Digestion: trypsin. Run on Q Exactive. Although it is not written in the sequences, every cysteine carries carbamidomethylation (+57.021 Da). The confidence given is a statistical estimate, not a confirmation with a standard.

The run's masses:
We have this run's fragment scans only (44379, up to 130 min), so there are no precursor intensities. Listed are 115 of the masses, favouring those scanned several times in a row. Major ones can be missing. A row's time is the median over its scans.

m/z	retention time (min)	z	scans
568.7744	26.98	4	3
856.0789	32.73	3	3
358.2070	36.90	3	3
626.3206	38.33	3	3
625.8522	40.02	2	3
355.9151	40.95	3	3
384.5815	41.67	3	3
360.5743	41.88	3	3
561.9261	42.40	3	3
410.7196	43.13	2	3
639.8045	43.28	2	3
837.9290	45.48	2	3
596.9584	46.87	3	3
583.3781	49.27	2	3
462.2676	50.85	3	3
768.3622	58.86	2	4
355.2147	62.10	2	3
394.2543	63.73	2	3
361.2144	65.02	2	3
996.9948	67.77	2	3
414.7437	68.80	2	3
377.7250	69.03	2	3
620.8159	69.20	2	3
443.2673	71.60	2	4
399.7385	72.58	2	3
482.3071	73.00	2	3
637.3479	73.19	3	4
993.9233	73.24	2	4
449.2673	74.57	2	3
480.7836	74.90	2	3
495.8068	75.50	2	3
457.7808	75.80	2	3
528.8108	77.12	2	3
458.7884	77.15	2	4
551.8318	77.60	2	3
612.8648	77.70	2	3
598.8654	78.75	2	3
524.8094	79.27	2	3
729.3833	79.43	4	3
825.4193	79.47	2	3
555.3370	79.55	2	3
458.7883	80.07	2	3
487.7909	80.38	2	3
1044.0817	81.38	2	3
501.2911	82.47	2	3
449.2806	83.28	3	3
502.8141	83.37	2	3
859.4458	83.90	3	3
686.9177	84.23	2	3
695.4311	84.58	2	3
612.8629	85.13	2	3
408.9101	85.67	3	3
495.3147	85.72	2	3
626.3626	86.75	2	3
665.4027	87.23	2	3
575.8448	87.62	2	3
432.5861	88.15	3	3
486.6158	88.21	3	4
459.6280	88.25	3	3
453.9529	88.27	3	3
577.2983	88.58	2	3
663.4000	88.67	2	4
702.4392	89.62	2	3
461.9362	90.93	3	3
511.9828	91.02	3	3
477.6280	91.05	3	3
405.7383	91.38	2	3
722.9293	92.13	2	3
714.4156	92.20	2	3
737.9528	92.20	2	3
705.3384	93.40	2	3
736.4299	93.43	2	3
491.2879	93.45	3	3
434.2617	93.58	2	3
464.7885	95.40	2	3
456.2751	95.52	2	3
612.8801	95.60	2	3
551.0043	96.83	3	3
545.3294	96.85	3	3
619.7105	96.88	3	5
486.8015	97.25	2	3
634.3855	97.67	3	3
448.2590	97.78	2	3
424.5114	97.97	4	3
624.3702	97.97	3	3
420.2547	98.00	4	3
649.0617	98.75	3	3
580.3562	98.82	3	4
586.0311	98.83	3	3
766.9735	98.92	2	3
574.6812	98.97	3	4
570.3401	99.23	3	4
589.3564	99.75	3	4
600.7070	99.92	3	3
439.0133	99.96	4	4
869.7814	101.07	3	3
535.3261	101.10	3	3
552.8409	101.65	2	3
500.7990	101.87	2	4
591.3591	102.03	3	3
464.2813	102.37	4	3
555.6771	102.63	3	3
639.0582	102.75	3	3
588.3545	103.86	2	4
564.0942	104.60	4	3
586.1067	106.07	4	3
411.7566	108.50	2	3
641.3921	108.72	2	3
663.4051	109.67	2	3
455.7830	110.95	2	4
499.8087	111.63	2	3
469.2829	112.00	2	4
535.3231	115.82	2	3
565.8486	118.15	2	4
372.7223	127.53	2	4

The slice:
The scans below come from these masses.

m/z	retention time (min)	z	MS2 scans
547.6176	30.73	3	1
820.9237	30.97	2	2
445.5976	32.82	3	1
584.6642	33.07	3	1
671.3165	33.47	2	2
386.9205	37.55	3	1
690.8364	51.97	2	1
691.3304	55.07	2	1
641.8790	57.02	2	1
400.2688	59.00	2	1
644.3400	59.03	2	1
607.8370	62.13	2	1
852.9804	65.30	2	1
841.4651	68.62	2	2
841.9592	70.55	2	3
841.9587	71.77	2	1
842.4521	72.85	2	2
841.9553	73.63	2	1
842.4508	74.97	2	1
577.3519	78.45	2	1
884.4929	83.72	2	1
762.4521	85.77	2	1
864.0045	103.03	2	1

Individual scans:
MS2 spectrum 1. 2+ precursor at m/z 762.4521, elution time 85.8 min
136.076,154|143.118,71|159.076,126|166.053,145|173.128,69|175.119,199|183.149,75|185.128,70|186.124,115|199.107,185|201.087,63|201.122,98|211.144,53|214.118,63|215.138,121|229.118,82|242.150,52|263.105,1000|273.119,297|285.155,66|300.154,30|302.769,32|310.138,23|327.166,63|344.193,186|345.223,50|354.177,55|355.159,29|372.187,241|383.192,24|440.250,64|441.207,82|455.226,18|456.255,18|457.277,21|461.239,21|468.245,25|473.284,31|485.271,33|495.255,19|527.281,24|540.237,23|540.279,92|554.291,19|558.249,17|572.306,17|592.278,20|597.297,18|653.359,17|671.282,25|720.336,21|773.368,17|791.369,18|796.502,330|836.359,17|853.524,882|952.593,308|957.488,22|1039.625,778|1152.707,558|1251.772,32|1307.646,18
Putative peptide: SANVLSVGPLLQGLR (0.99)
Peak identities:
ion	m/z
b2	159.076
internal LS-28	173.128
y1	175.119
internal PL-28	183.149
internal NV-28	186.124
internal LS	201.122
internal PL	211.144
internal NV	214.118
internal LQ	242.150
b3	273.119
internal ANV	285.155
a4	344.193
y3	345.223
b4-18	354.177
b4-17	355.159
b4	372.187
y4-17	456.255
a5	457.277
b5-17	468.245
y4	473.284
b5	485.271
b6-18	554.291
b6	572.306
b7-18	653.359
y7	796.502
y8	853.524
y9	952.593
y10	1039.625
y11	1152.707
y12	1251.772

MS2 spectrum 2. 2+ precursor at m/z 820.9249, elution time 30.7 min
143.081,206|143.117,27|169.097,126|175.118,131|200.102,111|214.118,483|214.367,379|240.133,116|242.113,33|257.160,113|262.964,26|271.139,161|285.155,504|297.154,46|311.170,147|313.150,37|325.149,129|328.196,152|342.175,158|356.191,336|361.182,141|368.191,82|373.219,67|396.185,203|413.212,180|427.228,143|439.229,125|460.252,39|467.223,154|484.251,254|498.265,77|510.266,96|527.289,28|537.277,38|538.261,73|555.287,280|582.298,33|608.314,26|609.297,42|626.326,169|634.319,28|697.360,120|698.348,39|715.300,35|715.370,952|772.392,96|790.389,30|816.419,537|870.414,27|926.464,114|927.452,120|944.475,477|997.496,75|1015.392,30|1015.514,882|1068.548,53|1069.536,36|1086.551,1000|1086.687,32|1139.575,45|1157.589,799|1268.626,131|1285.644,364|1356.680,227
Putative peptide: GNLAAGGRGVAQELDGR (0.90)
Peak identities:
ion	m/z
y1	175.118
internal AAG	200.102
a3	257.160
b3	285.155
a4	328.196
b4	356.191
b5	427.228
y4	460.252
b6-17	467.223
b6	484.251
b13-18^2+	582.298
y13-18^2+	634.319
y9-18	926.464
y9-17	927.452
y9	944.475
y11-18	1139.575
y11	1157.589
y13-17	1268.626
y13	1285.644
y14	1356.680

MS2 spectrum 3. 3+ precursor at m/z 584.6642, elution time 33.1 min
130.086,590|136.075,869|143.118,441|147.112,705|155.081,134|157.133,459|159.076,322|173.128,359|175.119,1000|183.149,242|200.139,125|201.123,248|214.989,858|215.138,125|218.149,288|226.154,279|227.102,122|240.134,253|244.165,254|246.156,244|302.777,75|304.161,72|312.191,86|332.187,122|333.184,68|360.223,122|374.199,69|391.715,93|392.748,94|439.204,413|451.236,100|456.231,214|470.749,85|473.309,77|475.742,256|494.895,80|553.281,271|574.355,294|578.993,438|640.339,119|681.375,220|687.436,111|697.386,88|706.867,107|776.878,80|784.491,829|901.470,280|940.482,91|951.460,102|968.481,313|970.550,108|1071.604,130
Putative peptide: QGRNPKTGEPLTIAAAK (0.99)
Peak identities:
ion	m/z
y1-17	130.086
y1	147.112
internal TG	159.076
y2-18	200.139
y2-17	201.123
internal LT	215.138
y2	218.149
internal PK	226.154
internal EP	227.102
internal PLT	312.191
b6-18^2+	332.187
y4	360.223
b7^2+	391.715
y8^2+	392.748
b4-17	439.204
b4	456.231
y5	473.309
b9-18^2+	475.742
b5	553.281
y6	574.355
precursor-17^3+	578.993
b12^2+	640.339
b6	681.375
y7	687.436
y14-17^2+	697.386
y8	784.491
b9-17	951.460
b9	968.481
y10	970.550
y11	1071.604

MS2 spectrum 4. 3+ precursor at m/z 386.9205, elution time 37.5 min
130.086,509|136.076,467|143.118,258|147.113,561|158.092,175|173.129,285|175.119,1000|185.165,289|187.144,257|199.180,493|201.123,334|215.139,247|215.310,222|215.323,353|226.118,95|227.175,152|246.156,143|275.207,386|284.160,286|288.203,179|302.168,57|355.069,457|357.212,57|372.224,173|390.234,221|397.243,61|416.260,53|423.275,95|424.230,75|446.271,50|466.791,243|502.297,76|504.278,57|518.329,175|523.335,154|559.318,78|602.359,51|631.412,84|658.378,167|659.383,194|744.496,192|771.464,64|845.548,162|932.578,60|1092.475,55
Putative peptide: ILSTLLKDKK (0.99)
Peak identities:
ion	m/z
y1-17	130.086
y1	147.113
a2	199.180
b2	227.175
y2	275.207
internal LST-18	284.160
internal LST	302.168
internal LKD	357.212
y3-18	372.224
y3	390.234
b4-18	397.243
y7^2+	423.275
y8^2+	466.791
y4	518.329
y9^2+	523.335
y5	631.412
y6	744.496
y7	845.548
y8	932.578

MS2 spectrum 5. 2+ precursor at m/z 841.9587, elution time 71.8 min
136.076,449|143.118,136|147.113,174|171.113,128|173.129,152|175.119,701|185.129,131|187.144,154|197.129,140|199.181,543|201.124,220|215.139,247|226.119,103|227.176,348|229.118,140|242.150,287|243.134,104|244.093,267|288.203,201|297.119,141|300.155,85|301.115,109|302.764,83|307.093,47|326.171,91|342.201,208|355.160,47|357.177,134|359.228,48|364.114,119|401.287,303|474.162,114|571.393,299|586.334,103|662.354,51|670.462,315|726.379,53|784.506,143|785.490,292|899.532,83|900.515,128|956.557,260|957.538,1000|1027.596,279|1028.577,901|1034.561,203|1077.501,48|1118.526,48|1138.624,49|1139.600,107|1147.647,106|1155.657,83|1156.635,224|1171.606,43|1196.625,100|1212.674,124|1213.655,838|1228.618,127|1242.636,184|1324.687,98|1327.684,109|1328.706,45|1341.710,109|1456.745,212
Putative peptide: LLDQGQAGDN(deam)VGILLR (0.95)
Peak identities:
ion	m/z
internal GI-28	143.118
internal GI	171.113
y1	175.119
a2	199.181
internal LD-28	201.124
b2	227.176
internal LD	229.118
internal DQ	244.093
y2	288.203
internal DQG	301.115
b3	342.201
internal LDQ	357.177
y3	401.287
y5	571.393
y13-18^2+	662.354
y6	670.462
b7	726.379
y7	785.490
y8	900.515
y9	957.538
y10	1028.577
y11-18	1138.624
y11-17	1139.600
y11	1156.635
y12-17	1196.625
y12	1213.655
y13-17	1324.687
y13	1341.710
y14	1456.745

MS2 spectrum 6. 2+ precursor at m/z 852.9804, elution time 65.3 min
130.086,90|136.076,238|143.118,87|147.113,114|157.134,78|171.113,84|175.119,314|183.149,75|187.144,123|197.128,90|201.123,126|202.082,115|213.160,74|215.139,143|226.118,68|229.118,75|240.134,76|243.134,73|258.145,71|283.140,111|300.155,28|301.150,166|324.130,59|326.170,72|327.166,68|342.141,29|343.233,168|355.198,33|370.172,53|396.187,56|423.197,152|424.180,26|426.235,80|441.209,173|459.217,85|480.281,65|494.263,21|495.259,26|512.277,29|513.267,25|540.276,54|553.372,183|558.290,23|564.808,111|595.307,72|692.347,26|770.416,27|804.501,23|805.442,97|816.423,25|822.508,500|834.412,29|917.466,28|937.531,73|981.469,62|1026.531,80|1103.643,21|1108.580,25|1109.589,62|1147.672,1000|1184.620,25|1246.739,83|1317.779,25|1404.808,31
Putative peptide: NSVSAVPIDPATPIPVK (0.99)
Peak identities:
ion	m/z
y1-17	130.086
internal AV-28	143.118
y1	147.113
internal AV	171.113
internal VP	197.128
internal ID-28	201.123
b2	202.082
internal ID	229.118
internal VSA-18	240.134
internal VSA	258.145
b3-18	283.140
b3	301.150
internal PID	326.170
y3	343.233
internal SAVP	355.198
b4-18	370.172
b5-18	441.209
b5	459.217
internal PATPI	480.281
internal PIDPA	494.263
b6-18	540.276
y5	553.372
b6	558.290
internal PIDPAT	595.307
y8-18	804.501
y8	822.508
y9	937.531
y11	1147.672
y12	1246.739
y13	1317.779
y14	1404.808

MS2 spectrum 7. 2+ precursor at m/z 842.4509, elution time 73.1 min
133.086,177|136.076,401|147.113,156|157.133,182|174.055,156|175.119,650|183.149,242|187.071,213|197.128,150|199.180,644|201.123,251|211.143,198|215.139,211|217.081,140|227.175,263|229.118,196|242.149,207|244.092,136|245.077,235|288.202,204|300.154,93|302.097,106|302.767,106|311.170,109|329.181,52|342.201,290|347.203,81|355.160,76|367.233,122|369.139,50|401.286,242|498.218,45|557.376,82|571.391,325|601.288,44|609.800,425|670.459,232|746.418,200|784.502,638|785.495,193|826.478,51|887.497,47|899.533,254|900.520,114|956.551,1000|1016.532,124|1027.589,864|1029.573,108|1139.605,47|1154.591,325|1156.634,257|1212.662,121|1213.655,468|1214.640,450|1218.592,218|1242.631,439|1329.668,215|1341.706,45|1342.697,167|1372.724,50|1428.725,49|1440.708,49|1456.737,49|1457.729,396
Against scan 5, this peptide measures about 0.98 Da heavier. Recurring here: scan 5's b3, y1, y2, y3, y5, y6, y11 and y12. Moved by the same mass: scan 5's y13 to 1342.697, y14 to 1457.729.
Putative peptide: LLDQ(deam)GQ(deam)AGDNVGILLR (0.95)
Peak identities:
ion	m/z
y1	175.119
internal Q(deam)G	187.071
a2	199.180
internal LD-28	201.123
internal DQ(deam)-28	217.081
b2	227.175
internal LD	229.118
internal AGD	244.092
internal DQ(deam)	245.077
y2	288.202
internal DQ(deam)G	302.097
b3	342.201
y3	401.286
y5	571.391
y6	670.459
y7	784.502
y8	899.533
y9	956.551
y10	1027.589
y11-17	1139.605
y11	1156.634
y12	1213.655
y13	1342.697
y14-17	1440.708
y14	1457.729

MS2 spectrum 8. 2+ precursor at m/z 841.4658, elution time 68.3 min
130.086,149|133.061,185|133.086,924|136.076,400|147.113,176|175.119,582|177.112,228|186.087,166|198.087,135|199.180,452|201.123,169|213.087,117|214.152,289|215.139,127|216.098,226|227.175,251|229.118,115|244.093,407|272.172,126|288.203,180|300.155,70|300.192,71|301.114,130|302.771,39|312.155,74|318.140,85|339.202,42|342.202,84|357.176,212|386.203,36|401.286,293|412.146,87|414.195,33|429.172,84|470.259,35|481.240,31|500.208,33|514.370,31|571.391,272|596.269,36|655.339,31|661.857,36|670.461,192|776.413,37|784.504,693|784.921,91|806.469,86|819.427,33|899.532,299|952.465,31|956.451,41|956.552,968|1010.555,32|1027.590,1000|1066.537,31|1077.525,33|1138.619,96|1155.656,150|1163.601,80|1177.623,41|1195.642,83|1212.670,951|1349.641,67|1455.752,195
Against scan 5, this peptide measures about 0.99 Da lighter. The peaks in common include scan 5's b2, b3, y1, y2, y3, y5 and y6. Shifted by that mass: that scan's y7 to 784.504, y8 to 899.532, y9 to 956.552, y10 to 1027.590, y11 to 1155.656.
Putative peptide: LLDQGQAGDNVGILLR (0.99)
Peak identities:
ion	m/z
y1	175.119
internal QG	186.087
a2	199.180
internal LD-28	201.123
internal DQ-28	216.098
b2	227.175
internal LD	229.118
internal DQ	244.093
y2	288.203
internal DQG	301.114
b3	342.202
internal LDQ	357.176
y3	401.286
internal LDQG	414.195
internal DQGQ	429.172
b4	470.259
y4	514.370
y5	571.391
b6	655.339
y13-18^2+	661.857
y6	670.461
y15-17^2+	776.413
y7	784.504
y15^2+	784.921
y8	899.532
y9	956.552
y10-17	1010.555
y10	1027.590
y11-17	1138.619
y11	1155.656
y12-17	1195.642
y12	1212.670
y14	1455.752

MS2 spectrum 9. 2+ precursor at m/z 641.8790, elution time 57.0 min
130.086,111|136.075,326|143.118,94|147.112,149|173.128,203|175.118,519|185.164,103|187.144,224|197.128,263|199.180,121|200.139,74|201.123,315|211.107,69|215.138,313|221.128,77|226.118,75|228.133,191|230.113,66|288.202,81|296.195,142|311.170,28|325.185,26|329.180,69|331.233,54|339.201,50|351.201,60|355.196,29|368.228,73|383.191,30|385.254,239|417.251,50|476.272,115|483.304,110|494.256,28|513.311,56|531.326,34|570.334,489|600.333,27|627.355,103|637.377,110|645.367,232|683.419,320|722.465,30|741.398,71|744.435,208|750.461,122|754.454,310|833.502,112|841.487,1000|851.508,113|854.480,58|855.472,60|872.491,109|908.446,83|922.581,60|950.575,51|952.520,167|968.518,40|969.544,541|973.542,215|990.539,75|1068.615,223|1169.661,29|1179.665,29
Putative peptide: LTVQSALGQPLR (0.99)
Peak identities:
ion	m/z
internal TV-28	173.128
y1	175.118
a2	187.144
b2-18	197.128
internal VQ-28	200.139
internal TV	201.123
b2	215.138
internal QP	226.118
internal VQ	228.133
y2	288.202
b3-18	296.195
internal TVQ-18	311.170
internal TVQ	329.180
internal QPL	339.201
y3-17	368.228
y3	385.254
y9-18^2+	476.272
y4	513.311
y5	570.334
b6	600.333
y6	683.419
y7	754.454
y8	841.487
y9-17	952.520
y9	969.544
y10	1068.615
y11	1169.661

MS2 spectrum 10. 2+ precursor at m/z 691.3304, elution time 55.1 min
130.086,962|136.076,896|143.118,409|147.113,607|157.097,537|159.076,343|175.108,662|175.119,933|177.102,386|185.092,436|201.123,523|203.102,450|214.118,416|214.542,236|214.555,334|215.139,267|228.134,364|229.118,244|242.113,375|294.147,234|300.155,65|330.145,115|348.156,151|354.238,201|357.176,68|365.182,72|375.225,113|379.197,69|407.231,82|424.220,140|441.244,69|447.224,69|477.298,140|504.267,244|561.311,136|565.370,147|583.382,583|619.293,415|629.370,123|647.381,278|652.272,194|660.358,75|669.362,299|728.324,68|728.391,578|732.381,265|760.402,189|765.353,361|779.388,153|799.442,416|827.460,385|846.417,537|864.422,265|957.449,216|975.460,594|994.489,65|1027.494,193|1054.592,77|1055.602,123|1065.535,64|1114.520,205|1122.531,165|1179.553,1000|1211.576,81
Putative peptide: TTGFENIDELN(deam)K (0.98)
Peak identities:
ion	m/z
y1-17	130.086
y1	147.113
a2	175.108
b2-18	185.092
b2	203.102
b3-18	242.113
internal ENI	357.176
y3	375.225
y4	504.267
y5	619.293
y6	732.381
y7	846.417
y8-18	957.449
y8	975.460
y9	1122.531
y10	1179.553

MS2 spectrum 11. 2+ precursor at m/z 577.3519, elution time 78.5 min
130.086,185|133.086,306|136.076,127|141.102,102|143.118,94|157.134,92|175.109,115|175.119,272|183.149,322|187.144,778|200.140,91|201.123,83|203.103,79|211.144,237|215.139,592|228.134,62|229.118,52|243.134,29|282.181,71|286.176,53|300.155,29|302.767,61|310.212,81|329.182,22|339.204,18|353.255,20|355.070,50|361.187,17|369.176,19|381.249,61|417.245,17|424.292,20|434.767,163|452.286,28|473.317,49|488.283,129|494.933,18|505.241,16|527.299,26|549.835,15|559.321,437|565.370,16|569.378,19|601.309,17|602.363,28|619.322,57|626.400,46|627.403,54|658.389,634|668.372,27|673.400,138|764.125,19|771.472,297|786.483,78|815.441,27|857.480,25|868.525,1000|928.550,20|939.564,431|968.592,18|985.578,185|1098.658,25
Putative peptide: TLAPLVAALER (0.99)
Peak identities:
ion	m/z
y1	175.119
internal PL-28	183.149
a2	187.144
internal PL	211.144
b2	215.139
internal LE	243.134
internal LAP	282.181
b3	286.176
internal PLV	310.212
internal APLV	381.249
y3	417.245
y8^2+	434.767
internal PLVAA	452.286
y4	488.283
y5	559.321
internal PLVAAL	565.370
y6	658.389
y7	771.472
y8	868.525
y9	939.564

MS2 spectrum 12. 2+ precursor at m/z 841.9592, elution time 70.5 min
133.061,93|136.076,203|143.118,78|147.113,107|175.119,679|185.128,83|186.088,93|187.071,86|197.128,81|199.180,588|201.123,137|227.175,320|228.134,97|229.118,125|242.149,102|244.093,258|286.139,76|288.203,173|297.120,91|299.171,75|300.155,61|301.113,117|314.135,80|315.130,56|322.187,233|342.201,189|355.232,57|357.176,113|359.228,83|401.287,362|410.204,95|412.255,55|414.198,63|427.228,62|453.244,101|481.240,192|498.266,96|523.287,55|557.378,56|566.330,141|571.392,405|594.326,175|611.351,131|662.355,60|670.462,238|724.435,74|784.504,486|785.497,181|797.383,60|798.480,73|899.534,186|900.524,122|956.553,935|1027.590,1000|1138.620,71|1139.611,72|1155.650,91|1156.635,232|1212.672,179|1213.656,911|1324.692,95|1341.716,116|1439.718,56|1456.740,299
Same precursor as scan 5. A modification may sit on another residue here, which would move the fragments between the two sites. Recurring here: scan 5's y2, y3, y5, y6, y11, y12, y13 and y14.
Putative peptide: LLDQGQ(deam)AGDNVGILLR (0.90); else LLDQ(deam)GQAGDNVGILLR (0.05)
The doubt is over which residue is modified.
Peak identities (first sequence):
ion	m/z
y1	175.119
internal QG	186.088
internal GQ(deam)	187.071
a2	199.180
internal LD-28	201.123
b2	227.175
internal LD	229.118
internal DQ	244.093
y2	288.203
internal DQG	301.113
internal QGQ(deam)	315.130
b3	342.201
internal LDQ	357.176
y3	401.287
internal LDQG	414.198
y5	571.392
y13-18^2+	662.355
y6	670.462
y7	784.504
y8	899.534
y9	956.553
y10	1027.590
y11-18	1138.620
y11-17	1139.611
y11	1156.635
y12	1213.656
y13-17	1324.692
y13	1341.716
y14-17	1439.718
y14	1456.740

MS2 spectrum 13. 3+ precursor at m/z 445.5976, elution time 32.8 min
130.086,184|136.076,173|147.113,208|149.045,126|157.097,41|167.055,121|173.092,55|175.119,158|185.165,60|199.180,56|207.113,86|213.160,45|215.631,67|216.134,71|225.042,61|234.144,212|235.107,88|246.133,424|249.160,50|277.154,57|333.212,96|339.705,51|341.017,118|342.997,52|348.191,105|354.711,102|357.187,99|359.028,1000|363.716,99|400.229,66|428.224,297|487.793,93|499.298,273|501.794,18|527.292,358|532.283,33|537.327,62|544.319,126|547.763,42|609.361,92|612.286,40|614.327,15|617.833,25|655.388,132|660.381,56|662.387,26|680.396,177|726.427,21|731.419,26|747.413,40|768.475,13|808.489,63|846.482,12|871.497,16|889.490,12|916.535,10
Putative peptide: RAEAVKAYLVSK (0.99)
Peak identities:
ion	m/z
y1-17	130.086
imm. Y	136.076
y1	147.113
y2-18	216.134
y2	234.144
y3	333.212
internal AYL	348.191
b7-18^2+	354.711
b3	357.187
b7^2+	363.716
a4	400.229
b4	428.224
a5	499.298
b9^2+	501.794
b5	527.292
y5	609.361
b6	655.388
y6-18	662.387
y6	680.396
b7	726.427
y7	808.489
b8	889.490

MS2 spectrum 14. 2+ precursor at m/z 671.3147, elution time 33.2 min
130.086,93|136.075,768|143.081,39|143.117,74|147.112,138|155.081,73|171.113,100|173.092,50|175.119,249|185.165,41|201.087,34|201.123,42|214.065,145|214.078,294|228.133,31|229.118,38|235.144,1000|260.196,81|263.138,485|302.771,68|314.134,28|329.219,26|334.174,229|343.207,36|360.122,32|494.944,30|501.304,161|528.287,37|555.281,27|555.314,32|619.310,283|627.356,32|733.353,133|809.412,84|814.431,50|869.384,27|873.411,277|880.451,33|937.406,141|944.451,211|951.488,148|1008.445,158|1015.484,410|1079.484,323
Putative peptide: YVAAGM(ox)NPM(ox)DLK (0.99)
Peak identities:
ion	m/z
y1-17	130.086
imm. Y	136.075
internal AA	143.081
internal VA-28	143.117
y1	147.112
internal VA	171.113
internal DL-28	201.123
internal DL	229.118
a2	235.144
y2	260.196
b2	263.138
b3	334.174
internal PM(ox)D	360.122
y5-64	555.314
y5	619.310
y6	733.353
y8-64	873.411
y8	937.406
y9-64	944.451
y9	1008.445
y10-64	1015.484
y10	1079.484

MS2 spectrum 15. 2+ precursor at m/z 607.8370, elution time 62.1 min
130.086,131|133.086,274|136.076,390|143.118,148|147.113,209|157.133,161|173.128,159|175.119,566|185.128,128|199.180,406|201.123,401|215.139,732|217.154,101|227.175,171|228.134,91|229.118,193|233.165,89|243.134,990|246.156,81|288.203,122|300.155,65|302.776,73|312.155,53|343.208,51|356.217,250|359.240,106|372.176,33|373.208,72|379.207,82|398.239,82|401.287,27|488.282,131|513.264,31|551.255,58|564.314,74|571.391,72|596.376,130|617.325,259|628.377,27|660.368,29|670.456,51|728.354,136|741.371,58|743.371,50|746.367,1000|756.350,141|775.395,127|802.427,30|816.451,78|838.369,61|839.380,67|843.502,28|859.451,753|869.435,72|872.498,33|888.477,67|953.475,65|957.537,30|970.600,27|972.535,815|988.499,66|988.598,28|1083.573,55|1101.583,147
Putative peptide: LELIEQ(deam)EIAR (0.99)
Peak identities:
ion	m/z
internal IA-28	157.133
y1	175.119
internal IA	185.128
internal LI-28	199.180
a2	215.139
internal LI	227.175
b2	243.134
y2	246.156
b3	356.217
y3	359.240
internal IEQ(deam)	372.176
y4	488.282
y5	617.325
y6-18	728.354
y6	746.367
y7	859.451
y8	972.535
y9-18	1083.573
y9	1101.583

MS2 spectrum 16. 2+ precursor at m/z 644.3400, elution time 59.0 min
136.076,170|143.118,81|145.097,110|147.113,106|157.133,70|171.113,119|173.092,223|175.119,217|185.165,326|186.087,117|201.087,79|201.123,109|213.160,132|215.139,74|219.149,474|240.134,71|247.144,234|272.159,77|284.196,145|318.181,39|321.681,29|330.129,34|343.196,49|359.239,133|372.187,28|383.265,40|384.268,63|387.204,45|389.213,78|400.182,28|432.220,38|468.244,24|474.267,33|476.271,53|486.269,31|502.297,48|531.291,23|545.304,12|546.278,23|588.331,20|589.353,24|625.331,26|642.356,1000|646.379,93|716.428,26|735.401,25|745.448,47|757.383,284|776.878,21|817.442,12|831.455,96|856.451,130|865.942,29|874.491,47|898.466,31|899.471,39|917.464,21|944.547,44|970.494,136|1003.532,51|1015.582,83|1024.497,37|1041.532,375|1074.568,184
Putative peptide: FVANVDPADLAR (0.99)
Peak identities:
ion	m/z
internal VA-28	143.118
internal VA	171.113
y1	175.119
internal AN	186.087
a2	219.149
b2	247.144
b3	318.181
y6^2+	321.681
y3	359.239
internal ANVD	400.182
b4	432.220
internal PADLA	468.244
y4	474.267
b5	531.291
y5	545.304
y6-17	625.331
y6	642.356
y7	757.383
y8	856.451
y9	970.494
y10	1041.532

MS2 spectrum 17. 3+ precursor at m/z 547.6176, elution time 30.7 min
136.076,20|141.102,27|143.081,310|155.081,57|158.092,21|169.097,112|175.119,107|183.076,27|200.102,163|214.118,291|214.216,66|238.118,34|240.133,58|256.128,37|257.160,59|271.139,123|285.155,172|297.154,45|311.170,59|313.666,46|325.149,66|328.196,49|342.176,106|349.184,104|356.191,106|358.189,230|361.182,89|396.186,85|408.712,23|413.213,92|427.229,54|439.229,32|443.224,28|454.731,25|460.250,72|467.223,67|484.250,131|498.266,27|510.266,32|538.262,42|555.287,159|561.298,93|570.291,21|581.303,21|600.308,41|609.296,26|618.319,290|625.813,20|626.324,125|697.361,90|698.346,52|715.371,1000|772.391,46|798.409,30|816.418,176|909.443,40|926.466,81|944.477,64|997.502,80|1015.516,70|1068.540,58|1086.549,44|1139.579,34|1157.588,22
Same neutral mass as scan 2, in a different charge state and at about the same time. The peaks in common include scan 2's b3, b4, b5, b6, y1, y4, y9 and y11.
Putative peptide: GNLAAGGRGVAQELDGR (0.85)
Peak identities:
ion	m/z
y1-17	158.092
y1	175.119
internal AAG	200.102
a3	257.160
b3	285.155
a4	328.196
b4	356.191
b5	427.229
y4-17	443.224
y4	460.250
b6-17	467.223
b6	484.250
y9-18	926.466
y9	944.477
y11-18	1139.579
y11	1157.588

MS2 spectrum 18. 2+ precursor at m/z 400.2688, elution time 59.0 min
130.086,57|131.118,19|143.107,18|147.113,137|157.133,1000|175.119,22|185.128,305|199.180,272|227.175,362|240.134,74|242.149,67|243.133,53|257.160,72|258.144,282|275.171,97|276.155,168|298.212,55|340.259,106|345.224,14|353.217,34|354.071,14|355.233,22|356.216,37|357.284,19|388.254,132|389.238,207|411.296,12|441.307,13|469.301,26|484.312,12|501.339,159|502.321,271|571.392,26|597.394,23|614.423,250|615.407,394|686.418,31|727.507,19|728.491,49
Putative peptide: ALLLLQ(deam)K (0.75)
Peak identities:
ion	m/z
y1-17	130.086
y1	147.113
a2	157.133
b2	185.128
internal LL-28	199.180
internal LL	227.175
internal LQ(deam)	243.133
y2-18	258.144
y2	276.155
b3	298.212
internal LLL	340.259
internal LLQ(deam)	356.216
y3	389.238
b4	411.296
internal LLLQ(deam)	469.301
y4-18	484.312
y4	502.321
y5	615.407
y6	728.491

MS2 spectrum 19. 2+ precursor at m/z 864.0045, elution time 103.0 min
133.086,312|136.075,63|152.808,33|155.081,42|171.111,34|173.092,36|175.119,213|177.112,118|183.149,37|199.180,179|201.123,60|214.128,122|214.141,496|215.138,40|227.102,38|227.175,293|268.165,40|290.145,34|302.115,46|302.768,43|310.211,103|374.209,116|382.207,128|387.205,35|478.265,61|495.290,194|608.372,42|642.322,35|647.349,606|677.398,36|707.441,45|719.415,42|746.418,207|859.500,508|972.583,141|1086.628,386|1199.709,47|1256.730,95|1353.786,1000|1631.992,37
Putative peptide: ILM(ox)PGLNIIVPFIDR (0.99)
Peak identities:
ion	m/z
internal PG	155.081
internal GL	171.111
y1	175.119
a2	199.180
b2	227.175
internal PGL	268.165
y2	290.145
internal M(ox)PG	302.115
b3-64	310.211
b3	374.209
internal PGLN	382.207
internal PGLNI	495.290
internal PGLNII	608.372
y5	647.349
y12^2+	677.398
y6	746.418
y7	859.500
y8	972.583
y9	1086.628
y10	1199.709
y11	1256.730
y12	1353.786

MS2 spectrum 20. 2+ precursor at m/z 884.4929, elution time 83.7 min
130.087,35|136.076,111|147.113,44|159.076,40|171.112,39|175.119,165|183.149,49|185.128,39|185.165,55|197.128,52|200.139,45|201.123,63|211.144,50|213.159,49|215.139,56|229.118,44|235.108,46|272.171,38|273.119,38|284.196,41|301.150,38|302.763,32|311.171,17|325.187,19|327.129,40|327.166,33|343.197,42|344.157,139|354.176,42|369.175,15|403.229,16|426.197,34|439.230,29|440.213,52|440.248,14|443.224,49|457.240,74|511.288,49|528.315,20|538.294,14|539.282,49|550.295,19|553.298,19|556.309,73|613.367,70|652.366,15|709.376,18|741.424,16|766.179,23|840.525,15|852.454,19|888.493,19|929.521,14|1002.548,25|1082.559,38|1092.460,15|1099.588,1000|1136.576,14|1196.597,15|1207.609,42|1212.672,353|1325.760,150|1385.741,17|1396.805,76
Putative peptide: VNSAAILPNFQPILDR (0.99)
Peak identities:
ion	m/z
internal SA	159.076
y1	175.119
internal LP-28	183.149
internal AI	185.128
internal LD-28	201.123
internal LP	211.144
internal LD	229.118
y2-17	273.119
b3	301.150
internal LPN	325.187
internal SAAI	343.197
internal NSAA	344.157
b4-18	354.176
y3	403.229
b5-17	426.197
b5	443.224
a6	528.315
b6-18	538.294
b6-17	539.282
y9^2+	550.295
b6	556.309
y5	613.367
b7-17	652.366
y6	741.424
y7	888.493
y9-17	1082.559
y9	1099.588
y10	1212.672
y11	1325.760
y12	1396.805

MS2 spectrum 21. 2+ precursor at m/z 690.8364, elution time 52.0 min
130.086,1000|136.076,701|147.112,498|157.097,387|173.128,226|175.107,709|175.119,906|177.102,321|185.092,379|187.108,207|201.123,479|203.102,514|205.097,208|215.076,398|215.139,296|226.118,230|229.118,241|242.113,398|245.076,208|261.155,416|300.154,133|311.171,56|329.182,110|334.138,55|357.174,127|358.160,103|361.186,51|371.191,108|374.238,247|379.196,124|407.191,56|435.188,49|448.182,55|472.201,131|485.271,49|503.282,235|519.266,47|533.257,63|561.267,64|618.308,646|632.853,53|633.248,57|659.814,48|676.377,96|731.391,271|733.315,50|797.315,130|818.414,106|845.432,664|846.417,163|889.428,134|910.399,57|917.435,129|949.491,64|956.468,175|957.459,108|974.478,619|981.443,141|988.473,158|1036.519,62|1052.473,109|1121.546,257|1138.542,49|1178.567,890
Against scan 10, the neutral mass is about 0.99 Da lighter. Shared peaks include that scan's b2 and y1. Moved by the same mass: that scan's y3 to 374.238, y4 to 503.282, y5 to 618.308, y6 to 731.391, y7 to 845.432.
Putative peptide: TTGFENIDELNK (0.99)
Peak identities:
ion	m/z
y1-17	130.086
y1	147.112
a2	175.107
internal GF-28	177.102
b2-18	185.092
internal ID-28	201.123
b2	203.102
internal GF	205.097
internal ID	229.118
b3-18	242.113
internal DE	245.076
y2	261.155
internal GFE	334.138
internal ENI	357.174
internal IDE	358.160
y3	374.238
a4	379.196
b4	407.191
internal TGFE	435.188
internal GFEN	448.182
internal ENID	472.201
y4-18	485.271
y4	503.282
y5	618.308
b6-17	633.248
y6	731.391
y7	845.432
y8-18	956.468
y8-17	957.459
y8	974.478
y9	1121.546
y10	1178.567

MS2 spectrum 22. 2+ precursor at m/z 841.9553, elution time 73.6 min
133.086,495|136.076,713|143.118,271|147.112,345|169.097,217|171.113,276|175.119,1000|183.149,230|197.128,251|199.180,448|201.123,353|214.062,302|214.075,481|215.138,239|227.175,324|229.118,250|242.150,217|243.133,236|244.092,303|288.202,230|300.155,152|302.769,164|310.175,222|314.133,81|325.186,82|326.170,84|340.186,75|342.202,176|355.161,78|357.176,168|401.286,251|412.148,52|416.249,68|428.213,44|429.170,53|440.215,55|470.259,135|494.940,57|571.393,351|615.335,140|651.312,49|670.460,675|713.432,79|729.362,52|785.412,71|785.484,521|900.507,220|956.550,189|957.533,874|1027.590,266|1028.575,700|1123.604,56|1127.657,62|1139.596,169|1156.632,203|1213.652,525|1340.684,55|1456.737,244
Same precursor as scan 5, but 2 min later. Shared peaks include scan 5's y6, y7, y8, y9, y10, y11, y12 and y14.
Putative peptide: LLDQGQAGDN(deam)VGILLR (0.99)
Peak identities:
ion	m/z
internal GI-28	143.118
internal GI	171.113
y1	175.119
a2	199.180
internal LD-28	201.123
b2	227.175
internal LD	229.118
internal DQ	244.092
y2	288.202
b3	342.202
internal LDQ	357.176
y3	401.286
internal DQGQ	429.170
b4	470.259
y5	571.393
y6	670.460
y15^2+	785.412
y7	785.484
y8	900.507
y9	957.533
y10	1028.575
y11-17	1139.596
y11	1156.632
y12	1213.652
y14	1456.737

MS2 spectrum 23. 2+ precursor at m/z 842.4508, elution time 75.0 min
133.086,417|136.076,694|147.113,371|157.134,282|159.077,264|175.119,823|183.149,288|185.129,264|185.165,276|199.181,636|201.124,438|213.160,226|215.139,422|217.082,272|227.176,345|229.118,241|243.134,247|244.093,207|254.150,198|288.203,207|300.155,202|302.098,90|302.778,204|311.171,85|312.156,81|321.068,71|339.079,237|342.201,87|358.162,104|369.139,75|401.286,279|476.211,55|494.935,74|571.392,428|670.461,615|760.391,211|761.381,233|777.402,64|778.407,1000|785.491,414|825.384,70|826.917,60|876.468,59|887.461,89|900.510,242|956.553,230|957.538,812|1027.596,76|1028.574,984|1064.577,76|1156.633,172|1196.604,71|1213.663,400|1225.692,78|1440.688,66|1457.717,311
The same precursor as scan 7, but 2 min later. A modification may sit on another residue here, which would move the fragments between the two sites. Recurring here: that scan's y1, y2, y3, y5, y6, y11, y12 and y14.
Putative peptide: LLDQ(deam)GQAGDN(deam)VGILLR (0.98)
Peak identities:
ion	m/z
y1	175.119
a2	199.181
internal LD-28	201.124
b2	227.176
internal LD	229.118
internal AGD	244.093
y2	288.203
internal DQ(deam)G	302.098
b3	342.201
internal LDQ(deam)	358.162
y3	401.286
y5	571.392
y6	670.461
y15-17^2+	777.402
y7	785.491
y8	900.510
y9	957.538
y10	1028.574
y11	1156.633
y12	1213.663
y14-17	1440.688
y14	1457.717

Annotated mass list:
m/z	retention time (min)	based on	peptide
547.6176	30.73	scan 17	GNLAAGGRGVAQELDGR
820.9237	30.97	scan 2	GNLAAGGRGVAQELDGR
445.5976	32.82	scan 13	RAEAVKAYLVSK
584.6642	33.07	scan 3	QGRNPKTGEPLTIAAAK
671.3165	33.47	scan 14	YVAAGM(ox)NPM(ox)DLK
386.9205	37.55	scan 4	ILSTLLKDKK
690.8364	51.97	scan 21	TTGFENIDELNK
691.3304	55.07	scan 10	TTGFENIDELN(deam)K
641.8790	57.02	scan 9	LTVQSALGQPLR
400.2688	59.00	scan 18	ALLLLQ(deam)K (uncertain)
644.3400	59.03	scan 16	FVANVDPADLAR
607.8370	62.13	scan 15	LELIEQ(deam)EIAR
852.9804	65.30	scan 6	NSVSAVPIDPATPIPVK
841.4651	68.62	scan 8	LLDQGQAGDNVGILLR
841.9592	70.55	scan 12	LLDQGQ(deam)AGDNVGILLR (site uncertain)
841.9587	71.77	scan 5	LLDQGQAGDN(deam)VGILLR
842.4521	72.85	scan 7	LLDQ(deam)GQ(deam)AGDNVGILLR
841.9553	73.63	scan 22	LLDQGQAGDN(deam)VGILLR
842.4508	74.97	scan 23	LLDQ(deam)GQAGDN(deam)VGILLR
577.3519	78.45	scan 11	TLAPLVAALER
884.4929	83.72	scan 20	VNSAAILPNFQPILDR
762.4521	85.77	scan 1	SANVLSVGPLLQGLR
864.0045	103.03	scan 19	ILM(ox)PGLNIIVPFIDR